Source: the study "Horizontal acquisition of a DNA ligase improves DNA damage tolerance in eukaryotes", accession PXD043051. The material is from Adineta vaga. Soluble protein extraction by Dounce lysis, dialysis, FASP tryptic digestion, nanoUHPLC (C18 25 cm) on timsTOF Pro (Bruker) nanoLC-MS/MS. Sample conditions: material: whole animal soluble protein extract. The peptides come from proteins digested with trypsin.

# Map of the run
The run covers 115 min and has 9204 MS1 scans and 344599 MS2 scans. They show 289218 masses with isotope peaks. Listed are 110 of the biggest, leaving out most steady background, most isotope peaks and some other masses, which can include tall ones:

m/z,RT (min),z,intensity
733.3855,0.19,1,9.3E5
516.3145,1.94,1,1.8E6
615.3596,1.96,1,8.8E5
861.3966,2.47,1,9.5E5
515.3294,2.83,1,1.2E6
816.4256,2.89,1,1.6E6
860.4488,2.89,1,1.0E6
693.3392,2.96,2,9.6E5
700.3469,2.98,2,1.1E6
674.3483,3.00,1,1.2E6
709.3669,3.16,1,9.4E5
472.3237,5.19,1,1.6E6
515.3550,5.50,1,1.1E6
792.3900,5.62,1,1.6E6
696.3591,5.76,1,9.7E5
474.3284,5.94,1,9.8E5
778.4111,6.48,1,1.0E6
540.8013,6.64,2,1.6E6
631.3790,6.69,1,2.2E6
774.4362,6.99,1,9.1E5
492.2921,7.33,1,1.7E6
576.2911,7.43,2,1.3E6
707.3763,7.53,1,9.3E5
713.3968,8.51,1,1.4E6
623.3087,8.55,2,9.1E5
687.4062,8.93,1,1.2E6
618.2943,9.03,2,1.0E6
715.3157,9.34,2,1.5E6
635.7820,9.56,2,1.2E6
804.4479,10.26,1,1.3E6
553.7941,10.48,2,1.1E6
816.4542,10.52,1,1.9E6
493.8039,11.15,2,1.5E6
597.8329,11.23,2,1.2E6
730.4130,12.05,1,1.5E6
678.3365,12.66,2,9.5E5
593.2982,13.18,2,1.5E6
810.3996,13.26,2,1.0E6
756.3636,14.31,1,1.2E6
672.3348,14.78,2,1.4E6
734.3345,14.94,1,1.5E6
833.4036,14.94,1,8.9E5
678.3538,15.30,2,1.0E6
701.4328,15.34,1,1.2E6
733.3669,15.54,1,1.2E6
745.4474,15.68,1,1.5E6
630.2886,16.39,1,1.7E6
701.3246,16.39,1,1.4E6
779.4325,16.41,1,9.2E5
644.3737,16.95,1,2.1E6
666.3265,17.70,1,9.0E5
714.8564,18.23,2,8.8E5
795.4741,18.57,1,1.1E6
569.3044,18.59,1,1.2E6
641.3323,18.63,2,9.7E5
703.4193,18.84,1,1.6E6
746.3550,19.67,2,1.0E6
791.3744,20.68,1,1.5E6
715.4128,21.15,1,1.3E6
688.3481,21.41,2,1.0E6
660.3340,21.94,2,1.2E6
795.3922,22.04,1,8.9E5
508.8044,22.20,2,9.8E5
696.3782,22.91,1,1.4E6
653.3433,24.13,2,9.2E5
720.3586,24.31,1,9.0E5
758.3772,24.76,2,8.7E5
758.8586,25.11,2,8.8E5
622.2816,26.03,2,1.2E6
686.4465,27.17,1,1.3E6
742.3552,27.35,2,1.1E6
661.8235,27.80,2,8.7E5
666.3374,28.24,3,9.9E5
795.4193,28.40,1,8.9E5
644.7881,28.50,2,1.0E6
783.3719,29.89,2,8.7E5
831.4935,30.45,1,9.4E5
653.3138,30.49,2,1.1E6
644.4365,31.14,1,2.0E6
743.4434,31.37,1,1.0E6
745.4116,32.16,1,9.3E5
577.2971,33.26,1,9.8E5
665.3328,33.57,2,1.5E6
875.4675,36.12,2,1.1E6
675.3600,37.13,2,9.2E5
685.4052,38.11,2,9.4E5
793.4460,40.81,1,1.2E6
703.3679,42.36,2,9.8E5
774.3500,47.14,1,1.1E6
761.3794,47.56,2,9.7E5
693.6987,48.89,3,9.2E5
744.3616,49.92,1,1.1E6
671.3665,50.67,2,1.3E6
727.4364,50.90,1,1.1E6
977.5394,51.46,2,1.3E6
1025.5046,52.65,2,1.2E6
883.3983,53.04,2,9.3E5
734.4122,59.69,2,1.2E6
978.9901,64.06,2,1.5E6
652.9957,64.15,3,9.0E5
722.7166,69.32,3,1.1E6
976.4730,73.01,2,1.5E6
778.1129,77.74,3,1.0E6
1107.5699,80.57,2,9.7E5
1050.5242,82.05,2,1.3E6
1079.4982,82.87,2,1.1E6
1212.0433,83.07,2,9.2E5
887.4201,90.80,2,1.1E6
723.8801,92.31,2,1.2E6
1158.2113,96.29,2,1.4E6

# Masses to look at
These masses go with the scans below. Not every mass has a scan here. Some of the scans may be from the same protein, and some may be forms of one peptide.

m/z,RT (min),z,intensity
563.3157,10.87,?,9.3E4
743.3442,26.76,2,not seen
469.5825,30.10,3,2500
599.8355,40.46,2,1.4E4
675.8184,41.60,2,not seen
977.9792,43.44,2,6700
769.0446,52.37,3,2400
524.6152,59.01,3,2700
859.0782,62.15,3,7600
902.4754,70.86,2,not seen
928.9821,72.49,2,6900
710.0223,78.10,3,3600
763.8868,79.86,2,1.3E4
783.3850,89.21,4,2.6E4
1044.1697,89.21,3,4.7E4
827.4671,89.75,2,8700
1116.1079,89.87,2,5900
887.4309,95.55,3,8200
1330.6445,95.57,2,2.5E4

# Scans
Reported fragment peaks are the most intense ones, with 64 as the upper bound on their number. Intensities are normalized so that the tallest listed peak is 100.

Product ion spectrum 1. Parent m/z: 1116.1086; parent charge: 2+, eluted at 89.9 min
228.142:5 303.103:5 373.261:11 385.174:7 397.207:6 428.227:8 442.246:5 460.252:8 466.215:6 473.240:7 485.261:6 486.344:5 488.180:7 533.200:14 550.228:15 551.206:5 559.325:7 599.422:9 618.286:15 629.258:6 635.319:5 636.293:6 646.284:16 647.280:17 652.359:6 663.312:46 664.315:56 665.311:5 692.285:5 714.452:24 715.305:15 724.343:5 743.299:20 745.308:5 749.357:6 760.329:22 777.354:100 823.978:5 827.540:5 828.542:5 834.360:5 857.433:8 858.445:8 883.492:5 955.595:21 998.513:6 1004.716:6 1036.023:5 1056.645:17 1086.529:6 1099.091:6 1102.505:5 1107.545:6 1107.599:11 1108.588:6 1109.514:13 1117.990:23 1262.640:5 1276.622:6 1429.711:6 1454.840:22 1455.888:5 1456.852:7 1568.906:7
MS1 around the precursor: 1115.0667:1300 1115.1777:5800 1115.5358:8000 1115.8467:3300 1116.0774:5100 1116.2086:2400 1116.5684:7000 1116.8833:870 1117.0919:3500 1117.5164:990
Peak labels: none
First choice: none found

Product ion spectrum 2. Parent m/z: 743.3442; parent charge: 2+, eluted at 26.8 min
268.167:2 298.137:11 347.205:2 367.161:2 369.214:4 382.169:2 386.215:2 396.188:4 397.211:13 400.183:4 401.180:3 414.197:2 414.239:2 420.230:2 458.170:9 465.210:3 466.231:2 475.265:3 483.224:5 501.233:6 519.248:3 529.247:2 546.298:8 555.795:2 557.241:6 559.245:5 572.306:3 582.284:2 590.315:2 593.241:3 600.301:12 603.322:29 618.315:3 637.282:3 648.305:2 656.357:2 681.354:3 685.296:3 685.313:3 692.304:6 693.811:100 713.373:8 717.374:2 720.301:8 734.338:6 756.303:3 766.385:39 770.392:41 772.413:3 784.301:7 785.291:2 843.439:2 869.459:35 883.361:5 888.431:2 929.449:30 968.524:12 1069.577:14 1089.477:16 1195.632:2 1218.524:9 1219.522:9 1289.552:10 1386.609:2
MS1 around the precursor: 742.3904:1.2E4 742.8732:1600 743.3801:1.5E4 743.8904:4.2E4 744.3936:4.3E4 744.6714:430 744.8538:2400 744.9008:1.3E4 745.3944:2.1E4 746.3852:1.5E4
Peak labels:
y3: 347.205
y4: 475.265
y5: 546.298
y6: 603.322
y7: 766.385
y8: 929.449
y9: 1089.477
y10: 1218.524
y11: 1289.552
y12: 1386.609
y12^2: 693.811
b3: 268.167
b4: 397.211
b5: 557.241
b6: 720.301
b7: 883.361
y12-17^2: 685.296
a4: 369.214
a5: 529.247
a6: 692.304
parent-18^2: 734.338
internal-PAEC[Carbamidomethyl]: 458.170
internal-PAEC[Carbamidomethyl]YY: 784.301
y10 iso1: 1219.522
First choice: VPAEC[Carbamidomethyl]YYGAQTAR, probability 0.99

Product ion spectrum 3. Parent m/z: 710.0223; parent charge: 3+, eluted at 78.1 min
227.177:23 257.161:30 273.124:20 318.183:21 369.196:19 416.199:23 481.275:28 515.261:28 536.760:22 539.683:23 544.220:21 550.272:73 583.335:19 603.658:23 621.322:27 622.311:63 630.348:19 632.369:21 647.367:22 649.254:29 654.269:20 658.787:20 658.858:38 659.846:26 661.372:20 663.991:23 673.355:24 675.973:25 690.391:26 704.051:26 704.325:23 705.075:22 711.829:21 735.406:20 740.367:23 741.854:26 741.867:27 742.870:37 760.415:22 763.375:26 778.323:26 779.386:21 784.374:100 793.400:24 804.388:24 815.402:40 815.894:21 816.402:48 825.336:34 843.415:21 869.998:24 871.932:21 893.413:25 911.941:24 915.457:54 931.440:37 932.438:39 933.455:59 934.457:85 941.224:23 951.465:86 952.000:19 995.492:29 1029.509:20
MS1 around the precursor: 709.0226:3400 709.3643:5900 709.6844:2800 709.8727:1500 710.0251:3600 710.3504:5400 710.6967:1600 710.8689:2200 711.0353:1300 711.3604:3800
Peak labels:
y5: 550.272
y6: 621.322
y7: 784.374
y8: 931.440
y13^2: 741.854
y14^2: 815.402
y15^2: 871.932
y16^2: 915.457
b5-18: 481.275
b17-17^2: 911.941
y8 iso1: 932.438
First choice: NIASLFPDKNPFYAGFGNR, probability 0.90

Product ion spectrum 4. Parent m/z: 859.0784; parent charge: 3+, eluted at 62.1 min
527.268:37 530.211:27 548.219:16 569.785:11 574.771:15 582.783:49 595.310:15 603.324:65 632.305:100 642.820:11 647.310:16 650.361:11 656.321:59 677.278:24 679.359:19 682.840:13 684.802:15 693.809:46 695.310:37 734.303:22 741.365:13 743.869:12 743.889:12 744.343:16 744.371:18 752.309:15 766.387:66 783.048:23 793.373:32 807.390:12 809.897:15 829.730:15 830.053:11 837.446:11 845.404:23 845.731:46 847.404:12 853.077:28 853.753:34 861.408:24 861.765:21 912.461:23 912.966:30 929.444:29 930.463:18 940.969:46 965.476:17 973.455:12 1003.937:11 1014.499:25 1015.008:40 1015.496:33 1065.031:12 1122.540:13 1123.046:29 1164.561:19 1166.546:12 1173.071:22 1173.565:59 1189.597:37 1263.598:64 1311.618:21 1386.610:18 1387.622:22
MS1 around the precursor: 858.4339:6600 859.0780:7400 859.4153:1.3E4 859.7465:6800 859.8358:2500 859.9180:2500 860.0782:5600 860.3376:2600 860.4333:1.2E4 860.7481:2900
Against scan 2, the neutral mass is about 1089.54 Da heavier. Recurring here: scan 2's y6, y7, y8, y12 and y12^2.
Peak labels:
y6: 603.324
y7: 766.387
y8: 929.444
y12: 1386.610
y12^2: 693.809
y14^2: 807.390
y16^2: 912.461
y17^2: 940.969
y18^2: 1014.499
y19^2: 1065.031
y20^2: 1122.540
y21^2: 1173.071
b5: 548.219
b7: 752.309
b11: 1189.597
b11^2: 595.310
b13^2: 679.359
b14^2: 743.869
y12-18^2: 684.802
y21-17^2: 1164.561
b5-18: 530.211
b6-18: 677.278
b7-18: 734.303
parent-18^3: 853.077
b14^2 iso1: 744.371
y16^2 iso1: 912.966
y18^2 iso1: 1015.008
y20^2 iso1: 1123.046
y21^2 iso1: 1173.565
y12 iso1: 1387.622
First choice: TETDTFGPIKVPAEC[Carbamidomethyl]YYGAQTAR, probability 0.99

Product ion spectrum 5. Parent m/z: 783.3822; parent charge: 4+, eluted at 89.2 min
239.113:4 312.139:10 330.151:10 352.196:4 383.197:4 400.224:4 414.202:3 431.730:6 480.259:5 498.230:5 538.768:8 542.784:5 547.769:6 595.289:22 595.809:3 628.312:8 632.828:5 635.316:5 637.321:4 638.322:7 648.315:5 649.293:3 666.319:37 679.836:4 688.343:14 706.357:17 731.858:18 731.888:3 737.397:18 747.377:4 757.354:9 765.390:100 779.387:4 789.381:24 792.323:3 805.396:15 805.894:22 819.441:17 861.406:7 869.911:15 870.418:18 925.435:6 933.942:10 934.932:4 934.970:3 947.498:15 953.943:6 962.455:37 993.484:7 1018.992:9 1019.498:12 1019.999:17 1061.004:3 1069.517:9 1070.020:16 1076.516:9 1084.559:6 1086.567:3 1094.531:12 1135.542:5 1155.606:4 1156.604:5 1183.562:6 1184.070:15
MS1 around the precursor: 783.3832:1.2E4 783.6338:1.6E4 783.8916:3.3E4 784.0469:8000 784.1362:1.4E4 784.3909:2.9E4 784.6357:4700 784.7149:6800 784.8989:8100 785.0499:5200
Peak labels:
y10: 1155.606
y12^2: 688.343
y13^2: 731.858
y14^2: 805.396
y15^2: 869.911
y16^2: 933.942
y17^2: 962.455
y18^2: 1018.992
y19^2: 1069.517
y21^2: 1183.562
y21^3: 789.381
b2: 239.113
b3: 352.196
b4: 480.259
b5: 595.289
b6: 666.319
b7: 765.390
b7^2: 383.197
b8^2: 431.730
b9: 993.484
b10: 1094.531
b10^2: 547.769
b12^2: 632.828
y3-17: 400.224
y12-17^2: 679.836
y15-17^2: 861.406
y16-17^2: 925.435
y17-17^2: 953.943
y19-17^2: 1061.004
b6-18: 648.315
b6-17: 649.293
b7-18: 747.377
b10-18: 1076.516
b10-18^2: 538.768
b11-17^2: 595.809
a6: 638.322
a7: 737.397
internal-PMT-18: 312.139
internal-PMT: 330.151
internal-QDAV: 414.202
internal-PMTLGQ: 628.312
y14^2 iso1: 805.894
y15^2 iso1: 870.418
y18^2 iso1: 1019.498
y18^2 iso2: 1019.999
y19^2 iso1: 1070.020
y10 iso1: 1156.604
y21^2 iso1: 1184.070
First choice: THLQDAVPMTLGQEFSGYTHQIAMGIER, probability 0.99

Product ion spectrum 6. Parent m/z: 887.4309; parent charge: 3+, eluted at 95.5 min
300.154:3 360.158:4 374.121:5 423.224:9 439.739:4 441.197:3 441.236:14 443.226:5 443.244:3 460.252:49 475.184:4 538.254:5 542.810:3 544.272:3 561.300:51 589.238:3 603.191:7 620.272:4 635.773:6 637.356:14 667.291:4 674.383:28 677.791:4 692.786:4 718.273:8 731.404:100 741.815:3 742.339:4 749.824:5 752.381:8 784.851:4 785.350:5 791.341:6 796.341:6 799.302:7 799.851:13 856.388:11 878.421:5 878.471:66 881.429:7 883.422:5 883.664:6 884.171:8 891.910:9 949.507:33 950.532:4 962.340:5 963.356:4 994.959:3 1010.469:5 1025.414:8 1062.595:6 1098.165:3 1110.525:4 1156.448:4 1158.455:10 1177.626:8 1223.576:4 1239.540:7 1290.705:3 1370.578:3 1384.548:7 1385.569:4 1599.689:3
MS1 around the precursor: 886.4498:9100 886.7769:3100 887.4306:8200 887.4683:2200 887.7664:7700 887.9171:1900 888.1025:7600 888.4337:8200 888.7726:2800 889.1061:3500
Peak labels:
y4: 460.252
y5: 561.300
y6: 674.383
y7: 731.404
y8: 878.471
y8^2: 439.739
y9: 949.507
y10: 1062.595
y11: 1177.626
y12: 1290.705
y20^2: 1110.525
y22^2: 1223.576
b4: 441.236
b6: 637.356
b7: 752.381
b8: 881.429
b9: 1010.469
b11: 1239.540
b12: 1370.578
y4-17: 443.226
y5-17: 544.272
b4-18: 423.224
internal-DLA: 300.154
internal-DML: 360.158
internal-DEE: 374.121
internal-EPVD: 441.197
internal-DMLD: 475.184
internal-PEPVD: 538.254
internal-PEPVDE: 667.291
First choice: TLPEPVDEENDMLDLAFGLTPTSR, probability 0.99

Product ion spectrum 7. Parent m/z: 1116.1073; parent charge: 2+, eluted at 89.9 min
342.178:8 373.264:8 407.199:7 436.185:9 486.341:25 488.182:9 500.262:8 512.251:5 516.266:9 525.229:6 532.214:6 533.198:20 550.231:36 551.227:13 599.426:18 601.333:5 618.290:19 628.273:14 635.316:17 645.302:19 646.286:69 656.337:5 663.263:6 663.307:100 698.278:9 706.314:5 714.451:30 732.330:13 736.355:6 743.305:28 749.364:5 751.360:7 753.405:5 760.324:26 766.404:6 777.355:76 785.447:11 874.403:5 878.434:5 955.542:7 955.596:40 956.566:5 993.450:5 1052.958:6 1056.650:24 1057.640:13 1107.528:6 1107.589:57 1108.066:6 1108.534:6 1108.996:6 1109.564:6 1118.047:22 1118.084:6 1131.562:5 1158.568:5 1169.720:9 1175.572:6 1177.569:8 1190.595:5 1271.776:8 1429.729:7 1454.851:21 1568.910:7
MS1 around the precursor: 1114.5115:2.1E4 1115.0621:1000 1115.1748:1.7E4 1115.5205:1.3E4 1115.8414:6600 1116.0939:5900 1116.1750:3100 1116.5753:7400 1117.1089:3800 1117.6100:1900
Peak labels: none
First choice: unknown

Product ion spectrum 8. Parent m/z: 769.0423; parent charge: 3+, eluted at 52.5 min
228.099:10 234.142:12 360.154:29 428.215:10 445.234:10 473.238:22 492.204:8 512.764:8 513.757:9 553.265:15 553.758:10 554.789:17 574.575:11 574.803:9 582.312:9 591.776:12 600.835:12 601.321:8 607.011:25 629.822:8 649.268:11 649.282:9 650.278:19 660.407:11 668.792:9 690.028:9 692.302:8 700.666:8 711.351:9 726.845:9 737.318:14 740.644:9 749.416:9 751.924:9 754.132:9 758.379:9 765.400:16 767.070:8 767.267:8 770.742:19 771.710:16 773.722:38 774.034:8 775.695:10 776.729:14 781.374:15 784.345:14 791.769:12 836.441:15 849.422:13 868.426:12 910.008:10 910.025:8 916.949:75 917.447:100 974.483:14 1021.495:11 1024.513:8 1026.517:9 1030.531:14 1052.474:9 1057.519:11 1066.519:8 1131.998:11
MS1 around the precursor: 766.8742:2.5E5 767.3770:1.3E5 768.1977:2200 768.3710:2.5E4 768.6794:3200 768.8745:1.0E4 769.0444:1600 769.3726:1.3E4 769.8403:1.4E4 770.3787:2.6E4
Peak labels:
y2: 234.142
y7: 836.441
y9: 1024.513
y9^2: 512.764
y16^2: 868.426
y17^2: 916.949
b4: 360.154
b5: 473.238
b12^2: 591.776
y20-17^2: 1057.519
b3-18: 228.099
b6-17: 553.265
b15-17^2: 726.845
y17^2 iso1: 917.447
First choice: SSANIPSAHTDTVTSMQLVMSK, probability 0.90

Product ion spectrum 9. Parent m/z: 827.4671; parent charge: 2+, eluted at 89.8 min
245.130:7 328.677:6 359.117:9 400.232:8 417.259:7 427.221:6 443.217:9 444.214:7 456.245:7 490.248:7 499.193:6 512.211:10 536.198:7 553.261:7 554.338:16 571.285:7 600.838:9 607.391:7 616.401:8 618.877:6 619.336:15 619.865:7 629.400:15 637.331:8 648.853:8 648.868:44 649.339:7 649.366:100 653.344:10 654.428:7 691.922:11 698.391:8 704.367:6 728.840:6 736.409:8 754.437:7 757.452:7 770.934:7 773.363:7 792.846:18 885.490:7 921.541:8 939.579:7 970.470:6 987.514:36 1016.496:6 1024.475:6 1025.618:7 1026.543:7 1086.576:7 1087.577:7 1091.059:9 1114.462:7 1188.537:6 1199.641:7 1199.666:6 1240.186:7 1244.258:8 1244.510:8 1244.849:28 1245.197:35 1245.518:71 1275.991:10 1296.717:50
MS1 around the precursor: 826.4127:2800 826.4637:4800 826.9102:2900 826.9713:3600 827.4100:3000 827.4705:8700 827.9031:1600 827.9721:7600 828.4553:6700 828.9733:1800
Peak labels:
y5: 629.400
y6: 757.452
y8: 987.514
y9: 1086.576
y10: 1199.666
y11: 1296.717
y11^2: 648.868
y13^2: 770.934
b2: 245.130
y8-17: 970.470
internal-DDQ: 359.117
internal-LVDD: 443.217
y9 iso1: 1087.577
First choice: LMIPLVDDQIILDR, probability 0.99

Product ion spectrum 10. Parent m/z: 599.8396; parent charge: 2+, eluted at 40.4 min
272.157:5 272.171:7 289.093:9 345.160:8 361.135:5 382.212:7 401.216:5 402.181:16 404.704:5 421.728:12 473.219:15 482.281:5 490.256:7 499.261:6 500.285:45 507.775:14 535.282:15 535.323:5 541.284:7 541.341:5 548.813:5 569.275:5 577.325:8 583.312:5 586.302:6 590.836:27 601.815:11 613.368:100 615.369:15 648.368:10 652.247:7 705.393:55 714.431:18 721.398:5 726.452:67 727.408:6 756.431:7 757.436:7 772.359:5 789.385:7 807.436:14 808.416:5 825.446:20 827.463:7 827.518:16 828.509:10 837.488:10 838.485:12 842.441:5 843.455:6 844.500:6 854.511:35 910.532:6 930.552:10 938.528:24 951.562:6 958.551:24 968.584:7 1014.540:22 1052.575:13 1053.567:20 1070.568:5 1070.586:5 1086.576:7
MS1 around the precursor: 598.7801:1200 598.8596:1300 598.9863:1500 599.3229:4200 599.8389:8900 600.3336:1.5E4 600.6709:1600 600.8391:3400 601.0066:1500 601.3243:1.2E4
Peak labels:
y2: 272.171
y3: 401.216
y4: 500.285
y5: 613.368
y6: 726.452
y7: 854.511
y8: 1014.540
y8^2: 507.775
b3: 345.160
b4: 473.219
b5: 586.302
y7-17: 837.488
y8-17^2: 499.261
b5-17: 569.275
internal-C[Carbamidomethyl]QI: 402.181
First choice: LAC[Carbamidomethyl]QIIVEPR, probability 0.99

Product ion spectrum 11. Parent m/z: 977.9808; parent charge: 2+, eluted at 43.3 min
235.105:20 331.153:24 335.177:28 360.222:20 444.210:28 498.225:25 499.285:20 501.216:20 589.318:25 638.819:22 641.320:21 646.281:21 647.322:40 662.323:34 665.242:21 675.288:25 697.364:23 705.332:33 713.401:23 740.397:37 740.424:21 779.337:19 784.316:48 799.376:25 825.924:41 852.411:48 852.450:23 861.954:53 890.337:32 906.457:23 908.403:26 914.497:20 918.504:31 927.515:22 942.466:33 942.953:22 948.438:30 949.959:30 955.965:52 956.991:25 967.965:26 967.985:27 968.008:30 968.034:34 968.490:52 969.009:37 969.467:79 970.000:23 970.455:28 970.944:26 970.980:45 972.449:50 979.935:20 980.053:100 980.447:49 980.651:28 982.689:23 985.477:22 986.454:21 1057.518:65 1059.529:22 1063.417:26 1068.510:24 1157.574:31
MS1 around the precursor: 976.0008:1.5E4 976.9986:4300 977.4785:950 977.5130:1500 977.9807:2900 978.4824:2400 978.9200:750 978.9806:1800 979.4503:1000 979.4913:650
Peak labels:
y5: 641.320
y6: 740.397
y9: 1057.518
y11^2: 647.322
y16^2: 942.466
b2: 235.105
b6: 662.323
b7: 799.376
b9: 985.477
y7-17: 852.411
y11-17^2: 638.819
b10-18: 1068.510
a3: 335.177
parent-17^2: 969.467
First choice: AYQAIDHVSTEVTYTTR, probability 0.99

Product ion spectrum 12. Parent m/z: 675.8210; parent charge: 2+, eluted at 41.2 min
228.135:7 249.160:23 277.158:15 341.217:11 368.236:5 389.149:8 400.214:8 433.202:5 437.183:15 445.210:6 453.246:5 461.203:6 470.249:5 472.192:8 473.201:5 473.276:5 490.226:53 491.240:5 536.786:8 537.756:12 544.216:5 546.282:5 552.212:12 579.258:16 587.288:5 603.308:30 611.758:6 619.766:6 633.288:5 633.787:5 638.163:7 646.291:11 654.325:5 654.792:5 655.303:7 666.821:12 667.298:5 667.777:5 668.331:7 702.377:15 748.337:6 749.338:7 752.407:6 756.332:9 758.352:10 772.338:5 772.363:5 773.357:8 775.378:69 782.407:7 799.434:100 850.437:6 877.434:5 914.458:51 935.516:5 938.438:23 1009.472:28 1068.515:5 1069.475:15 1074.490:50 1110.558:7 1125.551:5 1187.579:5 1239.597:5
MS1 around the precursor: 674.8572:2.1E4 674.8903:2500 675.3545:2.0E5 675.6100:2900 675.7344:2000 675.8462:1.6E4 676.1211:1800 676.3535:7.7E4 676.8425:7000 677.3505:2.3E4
Peak labels:
y4: 433.202
y5: 490.226
y6: 603.308
y7: 702.377
y8: 799.434
y8^2: 400.214
y9: 914.458
y10: 1074.490
y10^2: 537.756
y11: 1187.579
b2: 277.158
b3: 437.183
b4: 552.212
b6: 748.337
y5-17: 473.201
y8-17: 782.407
a2: 249.160
parent-18^2: 666.821
parent-17^2: 667.298
internal-LC[Carbamidomethyl]D: 389.149
First choice: YLC[Carbamidomethyl]DPVIGDNGK, probability 0.50; alternatively YIC[Carbamidomethyl]DPVIGDNGK, probability 0.50
Mass alone cannot separate the I and L versions.

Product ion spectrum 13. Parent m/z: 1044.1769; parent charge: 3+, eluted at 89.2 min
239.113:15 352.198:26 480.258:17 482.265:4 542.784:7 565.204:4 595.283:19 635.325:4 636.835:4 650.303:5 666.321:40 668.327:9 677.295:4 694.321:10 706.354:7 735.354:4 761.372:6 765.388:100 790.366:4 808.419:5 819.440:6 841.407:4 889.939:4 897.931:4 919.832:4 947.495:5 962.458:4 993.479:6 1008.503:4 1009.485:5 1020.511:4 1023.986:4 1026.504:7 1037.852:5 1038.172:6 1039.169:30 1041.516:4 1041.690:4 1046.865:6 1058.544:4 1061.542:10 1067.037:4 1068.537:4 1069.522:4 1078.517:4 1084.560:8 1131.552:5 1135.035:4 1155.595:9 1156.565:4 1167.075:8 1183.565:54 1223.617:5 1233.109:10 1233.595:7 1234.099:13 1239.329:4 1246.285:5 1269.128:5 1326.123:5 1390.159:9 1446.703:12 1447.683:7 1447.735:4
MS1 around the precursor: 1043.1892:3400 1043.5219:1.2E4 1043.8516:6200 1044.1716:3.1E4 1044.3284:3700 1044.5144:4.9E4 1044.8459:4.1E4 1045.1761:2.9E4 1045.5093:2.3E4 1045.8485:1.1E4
Same neutral mass as scan 5, at another charge and at about the same time. The peaks in common include scan 5's b5, b6, b7, b9, y10, y17^2, y19^2 and y21^2.
Peak labels:
y10: 1155.595
y17^2: 962.458
y19^2: 1069.522
y20^2: 1135.035
y21^2: 1183.565
y22^2: 1233.109
y24^2: 1326.123
y25^2: 1390.159
y26^2: 1446.703
b2: 239.113
b3: 352.198
b4: 480.258
b5: 595.283
b6: 666.321
b7: 765.388
b9: 993.479
b14^2: 761.372
b17-18^2: 897.931
parent-18^3: 1038.172
First choice: THLQDAVPMTLGQEFSGYTHQIAMGIER, probability 0.90

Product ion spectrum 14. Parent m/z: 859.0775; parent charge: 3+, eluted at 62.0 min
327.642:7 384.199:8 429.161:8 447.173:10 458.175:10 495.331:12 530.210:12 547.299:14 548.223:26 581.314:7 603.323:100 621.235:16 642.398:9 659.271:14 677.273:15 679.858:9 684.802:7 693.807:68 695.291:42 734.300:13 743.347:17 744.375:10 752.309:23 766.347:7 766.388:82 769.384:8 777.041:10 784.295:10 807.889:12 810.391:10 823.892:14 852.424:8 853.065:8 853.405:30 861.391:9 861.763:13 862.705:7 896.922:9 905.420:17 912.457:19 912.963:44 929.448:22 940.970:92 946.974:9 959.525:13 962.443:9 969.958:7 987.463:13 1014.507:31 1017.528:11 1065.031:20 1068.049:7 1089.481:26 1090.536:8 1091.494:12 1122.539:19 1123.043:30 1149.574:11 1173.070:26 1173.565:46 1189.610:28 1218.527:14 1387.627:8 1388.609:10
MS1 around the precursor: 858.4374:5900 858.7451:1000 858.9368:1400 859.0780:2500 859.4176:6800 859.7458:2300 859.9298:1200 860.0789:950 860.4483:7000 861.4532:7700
Same precursor as scan 4 and at about the same time. Recurring here: scan 4's y8, y12^2, y16^2, y17^2, y18^2, y19^2, y20^2 and y21^2.
Peak labels:
y6: 603.323
y7: 766.388
y8: 929.448
y9: 1089.481
y10: 1218.527
y12^2: 693.807
y13^2: 743.347
y16^2: 912.457
y17^2: 940.970
y18^2: 1014.507
y19^2: 1065.031
y20^2: 1122.539
y21^2: 1173.070
b4: 447.173
b5: 548.223
b6: 695.291
b7: 752.309
b9: 962.443
b10: 1090.536
b11: 1189.610
b15^2: 823.892
b16^2: 905.420
y12-18^2: 684.802
b4-18: 429.161
b5-18: 530.210
b6-18: 677.273
b7-18: 734.300
b16-17^2: 896.922
parent-18^3: 853.065
parent-17^3: 853.405
internal-PAEC[Carbamidomethyl]: 458.175
internal-PAEC[Carbamidomethyl]Y: 621.235
internal-PAEC[Carbamidomethyl]YY: 784.295
y20^2 iso1: 1123.043
y21^2 iso1: 1173.565
First choice: TETDTFGPIKVPAEC[Carbamidomethyl]YYGAQTAR, probability 0.99

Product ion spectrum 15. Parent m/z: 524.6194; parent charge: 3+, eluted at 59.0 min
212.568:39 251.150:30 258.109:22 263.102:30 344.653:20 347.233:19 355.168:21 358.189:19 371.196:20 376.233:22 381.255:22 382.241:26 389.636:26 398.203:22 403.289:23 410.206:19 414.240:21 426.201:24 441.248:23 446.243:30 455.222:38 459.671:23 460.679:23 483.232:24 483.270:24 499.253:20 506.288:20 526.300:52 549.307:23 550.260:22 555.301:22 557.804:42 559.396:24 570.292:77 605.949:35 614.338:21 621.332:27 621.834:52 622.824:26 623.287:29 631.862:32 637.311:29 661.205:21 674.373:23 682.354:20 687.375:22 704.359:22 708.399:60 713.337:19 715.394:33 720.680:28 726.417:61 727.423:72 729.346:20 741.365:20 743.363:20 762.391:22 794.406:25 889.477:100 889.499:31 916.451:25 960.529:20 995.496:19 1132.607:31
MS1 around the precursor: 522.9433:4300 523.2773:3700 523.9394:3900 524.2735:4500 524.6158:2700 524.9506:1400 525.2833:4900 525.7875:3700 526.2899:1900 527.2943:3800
Peak labels:
y4: 526.300
y6: 726.417
y7: 889.477
b4: 441.248
b5: 570.292
y6-18: 708.399
y9-17^2: 557.804
y10-18^2: 621.332
y10-17^2: 621.834
b8-17: 916.451
b12-18^2: 704.359
internal-IQE: 371.196
internal-QIQE: 499.253
First choice: AQIQEIYSILHEK, probability 0.65

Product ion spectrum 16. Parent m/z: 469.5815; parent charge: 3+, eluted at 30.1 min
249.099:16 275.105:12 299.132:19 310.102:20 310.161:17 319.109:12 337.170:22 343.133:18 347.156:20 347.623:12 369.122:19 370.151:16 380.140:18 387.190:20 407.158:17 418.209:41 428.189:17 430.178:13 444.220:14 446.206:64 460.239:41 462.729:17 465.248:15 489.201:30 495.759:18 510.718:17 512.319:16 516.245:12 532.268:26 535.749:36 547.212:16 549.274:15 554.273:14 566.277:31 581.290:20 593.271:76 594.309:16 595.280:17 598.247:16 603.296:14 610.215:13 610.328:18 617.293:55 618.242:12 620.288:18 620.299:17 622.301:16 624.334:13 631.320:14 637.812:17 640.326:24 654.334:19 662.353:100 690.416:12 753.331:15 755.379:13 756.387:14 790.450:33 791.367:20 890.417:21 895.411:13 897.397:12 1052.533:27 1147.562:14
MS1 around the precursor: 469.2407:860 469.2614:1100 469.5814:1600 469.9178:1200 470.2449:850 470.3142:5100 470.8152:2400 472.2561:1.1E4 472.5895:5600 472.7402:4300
Peak labels:
y4: 549.274
y5: 662.353
y6: 790.450
y8: 1052.533
b5: 617.293
b9: 1147.562
y10-17^2: 631.320
b10-17^2: 622.301
First choice: KPEDFKIEC[Carbamidomethyl]LK, probability 0.85

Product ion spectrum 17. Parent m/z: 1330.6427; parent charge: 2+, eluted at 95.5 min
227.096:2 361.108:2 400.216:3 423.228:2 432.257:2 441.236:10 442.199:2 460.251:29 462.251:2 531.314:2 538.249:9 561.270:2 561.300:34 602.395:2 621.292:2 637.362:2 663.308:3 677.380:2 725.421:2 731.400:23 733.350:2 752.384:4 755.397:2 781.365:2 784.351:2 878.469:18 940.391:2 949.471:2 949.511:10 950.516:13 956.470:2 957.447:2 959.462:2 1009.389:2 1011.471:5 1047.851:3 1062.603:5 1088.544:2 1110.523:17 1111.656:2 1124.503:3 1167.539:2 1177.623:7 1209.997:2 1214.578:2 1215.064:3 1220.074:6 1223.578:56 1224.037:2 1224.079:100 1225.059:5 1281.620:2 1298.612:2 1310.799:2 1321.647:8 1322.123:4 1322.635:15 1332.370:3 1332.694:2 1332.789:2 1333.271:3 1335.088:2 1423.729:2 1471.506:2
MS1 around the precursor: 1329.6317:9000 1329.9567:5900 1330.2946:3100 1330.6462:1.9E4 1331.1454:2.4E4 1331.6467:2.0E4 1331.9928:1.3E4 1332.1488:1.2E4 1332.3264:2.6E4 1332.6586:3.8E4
The same neutral mass as scan 6, at another charge and at about the same time. The peaks in common include that scan's y5, y7, y8, y9, y10, y11, y20^2 and y22^2.
Peak labels:
y4: 460.251
y5: 561.300
y7: 731.400
y8: 878.469
y9: 949.511
y10: 1062.603
y11: 1177.623
y20^2: 1110.523
y22^2: 1223.578
b4: 441.236
b6: 637.362
b7: 752.384
b10: 1124.503
y22-18^2: 1214.578
y22-17^2: 1215.064
b4-18: 423.228
parent-18^2: 1321.647
parent-17^2: 1322.123
internal-PEPVD: 538.249
y22^2 iso1: 1224.079
First choice: TLPEPVDEENDMLDLAFGLTPTSR, probability 0.99

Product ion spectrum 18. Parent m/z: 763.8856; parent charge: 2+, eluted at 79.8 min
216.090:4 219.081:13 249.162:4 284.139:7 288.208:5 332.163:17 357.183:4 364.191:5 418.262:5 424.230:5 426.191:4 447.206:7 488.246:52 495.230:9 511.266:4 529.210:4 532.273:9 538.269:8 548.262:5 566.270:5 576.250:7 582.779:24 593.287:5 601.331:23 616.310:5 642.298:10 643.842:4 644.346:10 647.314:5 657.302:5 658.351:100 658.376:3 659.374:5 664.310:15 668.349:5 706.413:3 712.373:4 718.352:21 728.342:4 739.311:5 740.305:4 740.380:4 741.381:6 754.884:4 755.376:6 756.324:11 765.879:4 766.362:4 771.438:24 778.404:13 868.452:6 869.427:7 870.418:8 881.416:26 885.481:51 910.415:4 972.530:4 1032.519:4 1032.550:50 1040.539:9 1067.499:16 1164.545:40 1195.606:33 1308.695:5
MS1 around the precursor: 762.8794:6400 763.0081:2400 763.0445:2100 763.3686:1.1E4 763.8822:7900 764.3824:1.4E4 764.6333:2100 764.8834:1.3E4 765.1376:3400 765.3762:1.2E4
Peak labels:
y4: 488.246
y5: 601.331
y6: 658.351
y7: 771.438
y8: 885.481
y9: 1032.550
y10: 1195.606
y11: 1308.695
b2: 219.081
b3: 332.163
b4: 495.230
b5: 642.298
b7: 869.427
y8-17: 868.452
b6-17: 739.311
parent-18^2: 754.884
parent-17^2: 755.376
internal-IYFN: 538.269
First choice: SMIYFNIGLPTDR, probability 0.65; alternatively SMIYFNIGIPTDR, probability 0.35
Mass alone cannot separate the I and L versions.

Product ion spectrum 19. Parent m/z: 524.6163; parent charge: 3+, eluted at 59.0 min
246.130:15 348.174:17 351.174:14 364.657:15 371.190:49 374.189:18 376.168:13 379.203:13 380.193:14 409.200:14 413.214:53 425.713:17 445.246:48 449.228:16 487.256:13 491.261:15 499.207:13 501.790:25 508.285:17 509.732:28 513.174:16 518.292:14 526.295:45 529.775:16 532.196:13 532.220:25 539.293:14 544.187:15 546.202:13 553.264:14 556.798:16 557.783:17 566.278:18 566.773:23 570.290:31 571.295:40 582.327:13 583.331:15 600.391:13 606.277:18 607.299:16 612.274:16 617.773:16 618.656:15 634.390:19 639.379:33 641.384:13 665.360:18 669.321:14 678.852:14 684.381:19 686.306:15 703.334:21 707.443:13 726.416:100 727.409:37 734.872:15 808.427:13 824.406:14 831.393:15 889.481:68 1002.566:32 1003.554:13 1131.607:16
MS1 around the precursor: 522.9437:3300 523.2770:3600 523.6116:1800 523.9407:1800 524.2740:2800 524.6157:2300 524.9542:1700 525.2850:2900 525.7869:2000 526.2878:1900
Peak labels:
y3: 413.214
y4: 526.295
y5: 639.379
y6: 726.416
y7: 889.481
y7^2: 445.246
y8: 1002.566
y8^2: 501.790
y9: 1131.607
b5: 570.290
y4-18: 508.285
b5-17: 553.264
b6-18: 665.360
internal-LHE: 380.193
First choice: AQIQEIYSILHEK, probability 0.95

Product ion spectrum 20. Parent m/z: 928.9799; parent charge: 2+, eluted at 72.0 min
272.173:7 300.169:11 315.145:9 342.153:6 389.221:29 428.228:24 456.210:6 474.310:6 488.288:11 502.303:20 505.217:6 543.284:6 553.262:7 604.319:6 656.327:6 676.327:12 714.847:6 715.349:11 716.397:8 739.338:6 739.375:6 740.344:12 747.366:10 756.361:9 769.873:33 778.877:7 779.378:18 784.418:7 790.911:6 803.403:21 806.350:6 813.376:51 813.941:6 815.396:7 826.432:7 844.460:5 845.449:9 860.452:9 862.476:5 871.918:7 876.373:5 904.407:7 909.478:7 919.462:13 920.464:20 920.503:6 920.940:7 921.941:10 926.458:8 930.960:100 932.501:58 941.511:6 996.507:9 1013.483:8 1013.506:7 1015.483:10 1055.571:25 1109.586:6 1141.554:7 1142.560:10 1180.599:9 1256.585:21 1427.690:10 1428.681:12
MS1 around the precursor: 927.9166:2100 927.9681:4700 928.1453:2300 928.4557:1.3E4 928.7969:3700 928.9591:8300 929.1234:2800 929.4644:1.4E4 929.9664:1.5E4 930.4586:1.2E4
Peak labels:
y4: 553.262
y6: 813.376
y7: 926.458
y8: 1013.483
y9: 1141.554
y10: 1256.585
b3: 389.221
b4: 502.303
b6: 716.397
b7: 844.460
b7-18: 826.432
a4: 474.310
parent-17^2: 920.464
internal-FQIV: 488.288
First choice: IFQIVDQSLPYDQYK, probability 0.99
Another precursor seems to contribute: FGHYGIAISLITYEDR, charge 2, m/z 927.97; its peaks: b3 342.153, b4 505.217, y8 996.507, y9 1109.586

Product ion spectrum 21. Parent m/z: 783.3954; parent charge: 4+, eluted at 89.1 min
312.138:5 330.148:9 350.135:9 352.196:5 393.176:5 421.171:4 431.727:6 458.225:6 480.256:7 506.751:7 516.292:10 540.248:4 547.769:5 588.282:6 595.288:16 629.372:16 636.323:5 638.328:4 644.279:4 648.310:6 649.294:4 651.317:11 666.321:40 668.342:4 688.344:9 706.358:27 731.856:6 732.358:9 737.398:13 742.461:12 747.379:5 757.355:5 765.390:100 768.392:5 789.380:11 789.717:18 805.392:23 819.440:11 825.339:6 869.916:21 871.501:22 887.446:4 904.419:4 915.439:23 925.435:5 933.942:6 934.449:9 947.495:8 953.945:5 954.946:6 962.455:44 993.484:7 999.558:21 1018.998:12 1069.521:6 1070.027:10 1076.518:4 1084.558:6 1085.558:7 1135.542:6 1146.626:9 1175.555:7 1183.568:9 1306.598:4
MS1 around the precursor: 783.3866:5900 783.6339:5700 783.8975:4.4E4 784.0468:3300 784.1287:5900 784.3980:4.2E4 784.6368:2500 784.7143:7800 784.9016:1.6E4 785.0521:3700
The same neutral mass as scan 13, in a different charge state and at about the same time. Shared peaks include scan 13's b4, b5, b6, b7, b9, y17^2, y19^2 and y21^2.
Peak labels:
y12^2: 688.344
y13^2: 731.856
y14^2: 805.392
y15^2: 869.916
y16^2: 933.942
y17^2: 962.455
y18^2: 1018.998
y19^2: 1069.521
y21^2: 1183.568
y21^3: 789.380
b3: 352.196
b4: 480.256
b5: 595.288
b6: 666.321
b7: 765.390
b8^2: 431.727
b9: 993.484
b10^2: 547.769
y5-17: 588.282
y11-17^2: 651.317
y16-17^2: 925.435
y17-17^2: 953.945
b6-18: 648.310
b6-17: 649.294
b7-18: 747.379
b10-18: 1076.518
a6: 638.328
a7: 737.398
internal-PMT-18: 312.138
internal-PMT: 330.148
internal-EFSG: 421.171
y13^2 iso1: 732.358
y21^3 iso1: 789.717
y16^2 iso1: 934.449
y19^2 iso1: 1070.027
First choice: THLQDAVPMTLGQEFSGYTHQIAMGIER, probability 0.90

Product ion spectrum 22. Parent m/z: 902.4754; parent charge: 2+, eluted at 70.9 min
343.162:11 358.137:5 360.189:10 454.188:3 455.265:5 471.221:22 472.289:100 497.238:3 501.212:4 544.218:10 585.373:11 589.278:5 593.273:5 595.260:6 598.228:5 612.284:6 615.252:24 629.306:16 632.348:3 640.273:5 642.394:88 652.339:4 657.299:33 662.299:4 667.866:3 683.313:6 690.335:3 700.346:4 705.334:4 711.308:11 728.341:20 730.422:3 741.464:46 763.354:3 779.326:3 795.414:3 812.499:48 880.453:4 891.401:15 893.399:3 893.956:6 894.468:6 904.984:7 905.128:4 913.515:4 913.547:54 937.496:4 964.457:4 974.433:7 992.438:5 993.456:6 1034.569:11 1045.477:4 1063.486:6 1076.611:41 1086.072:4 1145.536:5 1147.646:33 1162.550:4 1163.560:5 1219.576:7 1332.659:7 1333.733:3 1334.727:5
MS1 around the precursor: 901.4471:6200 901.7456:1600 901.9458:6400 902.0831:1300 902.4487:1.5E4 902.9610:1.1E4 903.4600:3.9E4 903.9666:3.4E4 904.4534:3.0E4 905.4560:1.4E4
Peak labels:
y4: 472.289
y5: 585.373
y6: 642.394
y7: 741.464
y8: 812.499
y9: 913.547
y10: 1076.611
y11: 1147.646
y12: 1333.733
b3: 343.162
b4: 471.221
b5: 657.299
b6: 728.341
b7: 891.401
b9: 1063.486
b10: 1162.550
b11: 1219.576
b12: 1332.659
y4-17: 455.265
b5-17: 640.273
b6-17: 711.308
b8-18: 974.433
b9-18: 1045.477
b10-17: 1145.536
a5: 629.306
a6: 700.346
parent-17^2: 893.956
internal-NDQ: 358.137
internal-DQWA: 501.212
internal-NDQW: 544.218
b10 iso1: 1163.560
y12 iso1: 1334.727
First choice: INDQWAYTAVGIPVTR, probability 0.99

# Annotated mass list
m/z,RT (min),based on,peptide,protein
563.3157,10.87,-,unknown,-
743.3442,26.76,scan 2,VPAEC[Carbamidomethyl]YYGAQTAR,fumarate hydratase (A0A819VUF0)
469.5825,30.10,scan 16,KPEDFKIEC[Carbamidomethyl]LK,phosphatidate phosphatase (A0A819G032)
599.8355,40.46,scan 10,LAC[Carbamidomethyl]QIIVEPR,non-specific serine/threonine protein kinase (A0A813VBK4)
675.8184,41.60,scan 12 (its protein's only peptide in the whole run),YLC[Carbamidomethyl]DPVIGDNGK (I or L uncertain),Pyridoxal kinase (A0A813WX93) (rests on one peptide)
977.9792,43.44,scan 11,AYQAIDHVSTEVTYTTR,Nucleolar protein 6 (A0A814CQ02)
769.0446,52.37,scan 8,SSANIPSAHTDTVTSMQLVMSK,non-specific serine/threonine protein kinase (A0A813VBK4)
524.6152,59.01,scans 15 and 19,AQIQEIYSILHEK,non-specific serine/threonine protein kinase (A0A813VBK4)
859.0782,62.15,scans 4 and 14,TETDTFGPIKVPAEC[Carbamidomethyl]YYGAQTAR,fumarate hydratase (A0A819VUF0)
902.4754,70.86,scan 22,INDQWAYTAVGIPVTR,phosphatidate phosphatase (A0A819G032)
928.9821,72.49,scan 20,IFQIVDQSLPYDQYK,non-specific serine/threonine protein kinase (A0A813VBK4)
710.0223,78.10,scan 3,NIASLFPDKNPFYAGFGNR,phosphatidate phosphatase (A0A819G032)
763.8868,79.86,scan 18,SMIYFNIGLPTDR (I or L uncertain),fumarate hydratase (A0A819VUF0)
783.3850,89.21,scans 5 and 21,THLQDAVPMTLGQEFSGYTHQIAMGIER,fumarate hydratase (A0A819VUF0)
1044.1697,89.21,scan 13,THLQDAVPMTLGQEFSGYTHQIAMGIER,fumarate hydratase (A0A819VUF0)
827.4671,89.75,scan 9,LMIPLVDDQIILDR,non-specific serine/threonine protein kinase (A0A813VBK4)
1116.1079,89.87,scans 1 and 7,unknown,-
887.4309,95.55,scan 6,TLPEPVDEENDMLDLAFGLTPTSR,non-specific serine/threonine protein kinase (A0A813VBK4)
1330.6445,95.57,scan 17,TLPEPVDEENDMLDLAFGLTPTSR,non-specific serine/threonine protein kinase (A0A813VBK4)

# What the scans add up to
- Scans 2, 4, 5, 13, 14, 18 and 21: 4 peptides of fumarate hydratase (OXD698_LOCUS36123, A0A819VUF0, Adineta steineri). These scans cover residues 13-48 and 195-222 of its 468 residues.
- Scans 3, 16 and 22: 3 peptides of phosphatidate phosphatase (OXD698_LOCUS22529, A0A819G032, Adineta steineri). These scans cover residues 853-898 of its 1022 residues.
- Scans 6, 8, 9, 10, 17, 19 and 20: 6 peptides of non-specific serine/threonine protein kinase (VCS650_LOCUS6135, A0A813VBK4, Adineta steineri). These scans cover residues 90-123, 206-233, 556-569 and 1492-1513 of its 1532 residues. Scan 15 may belong here too.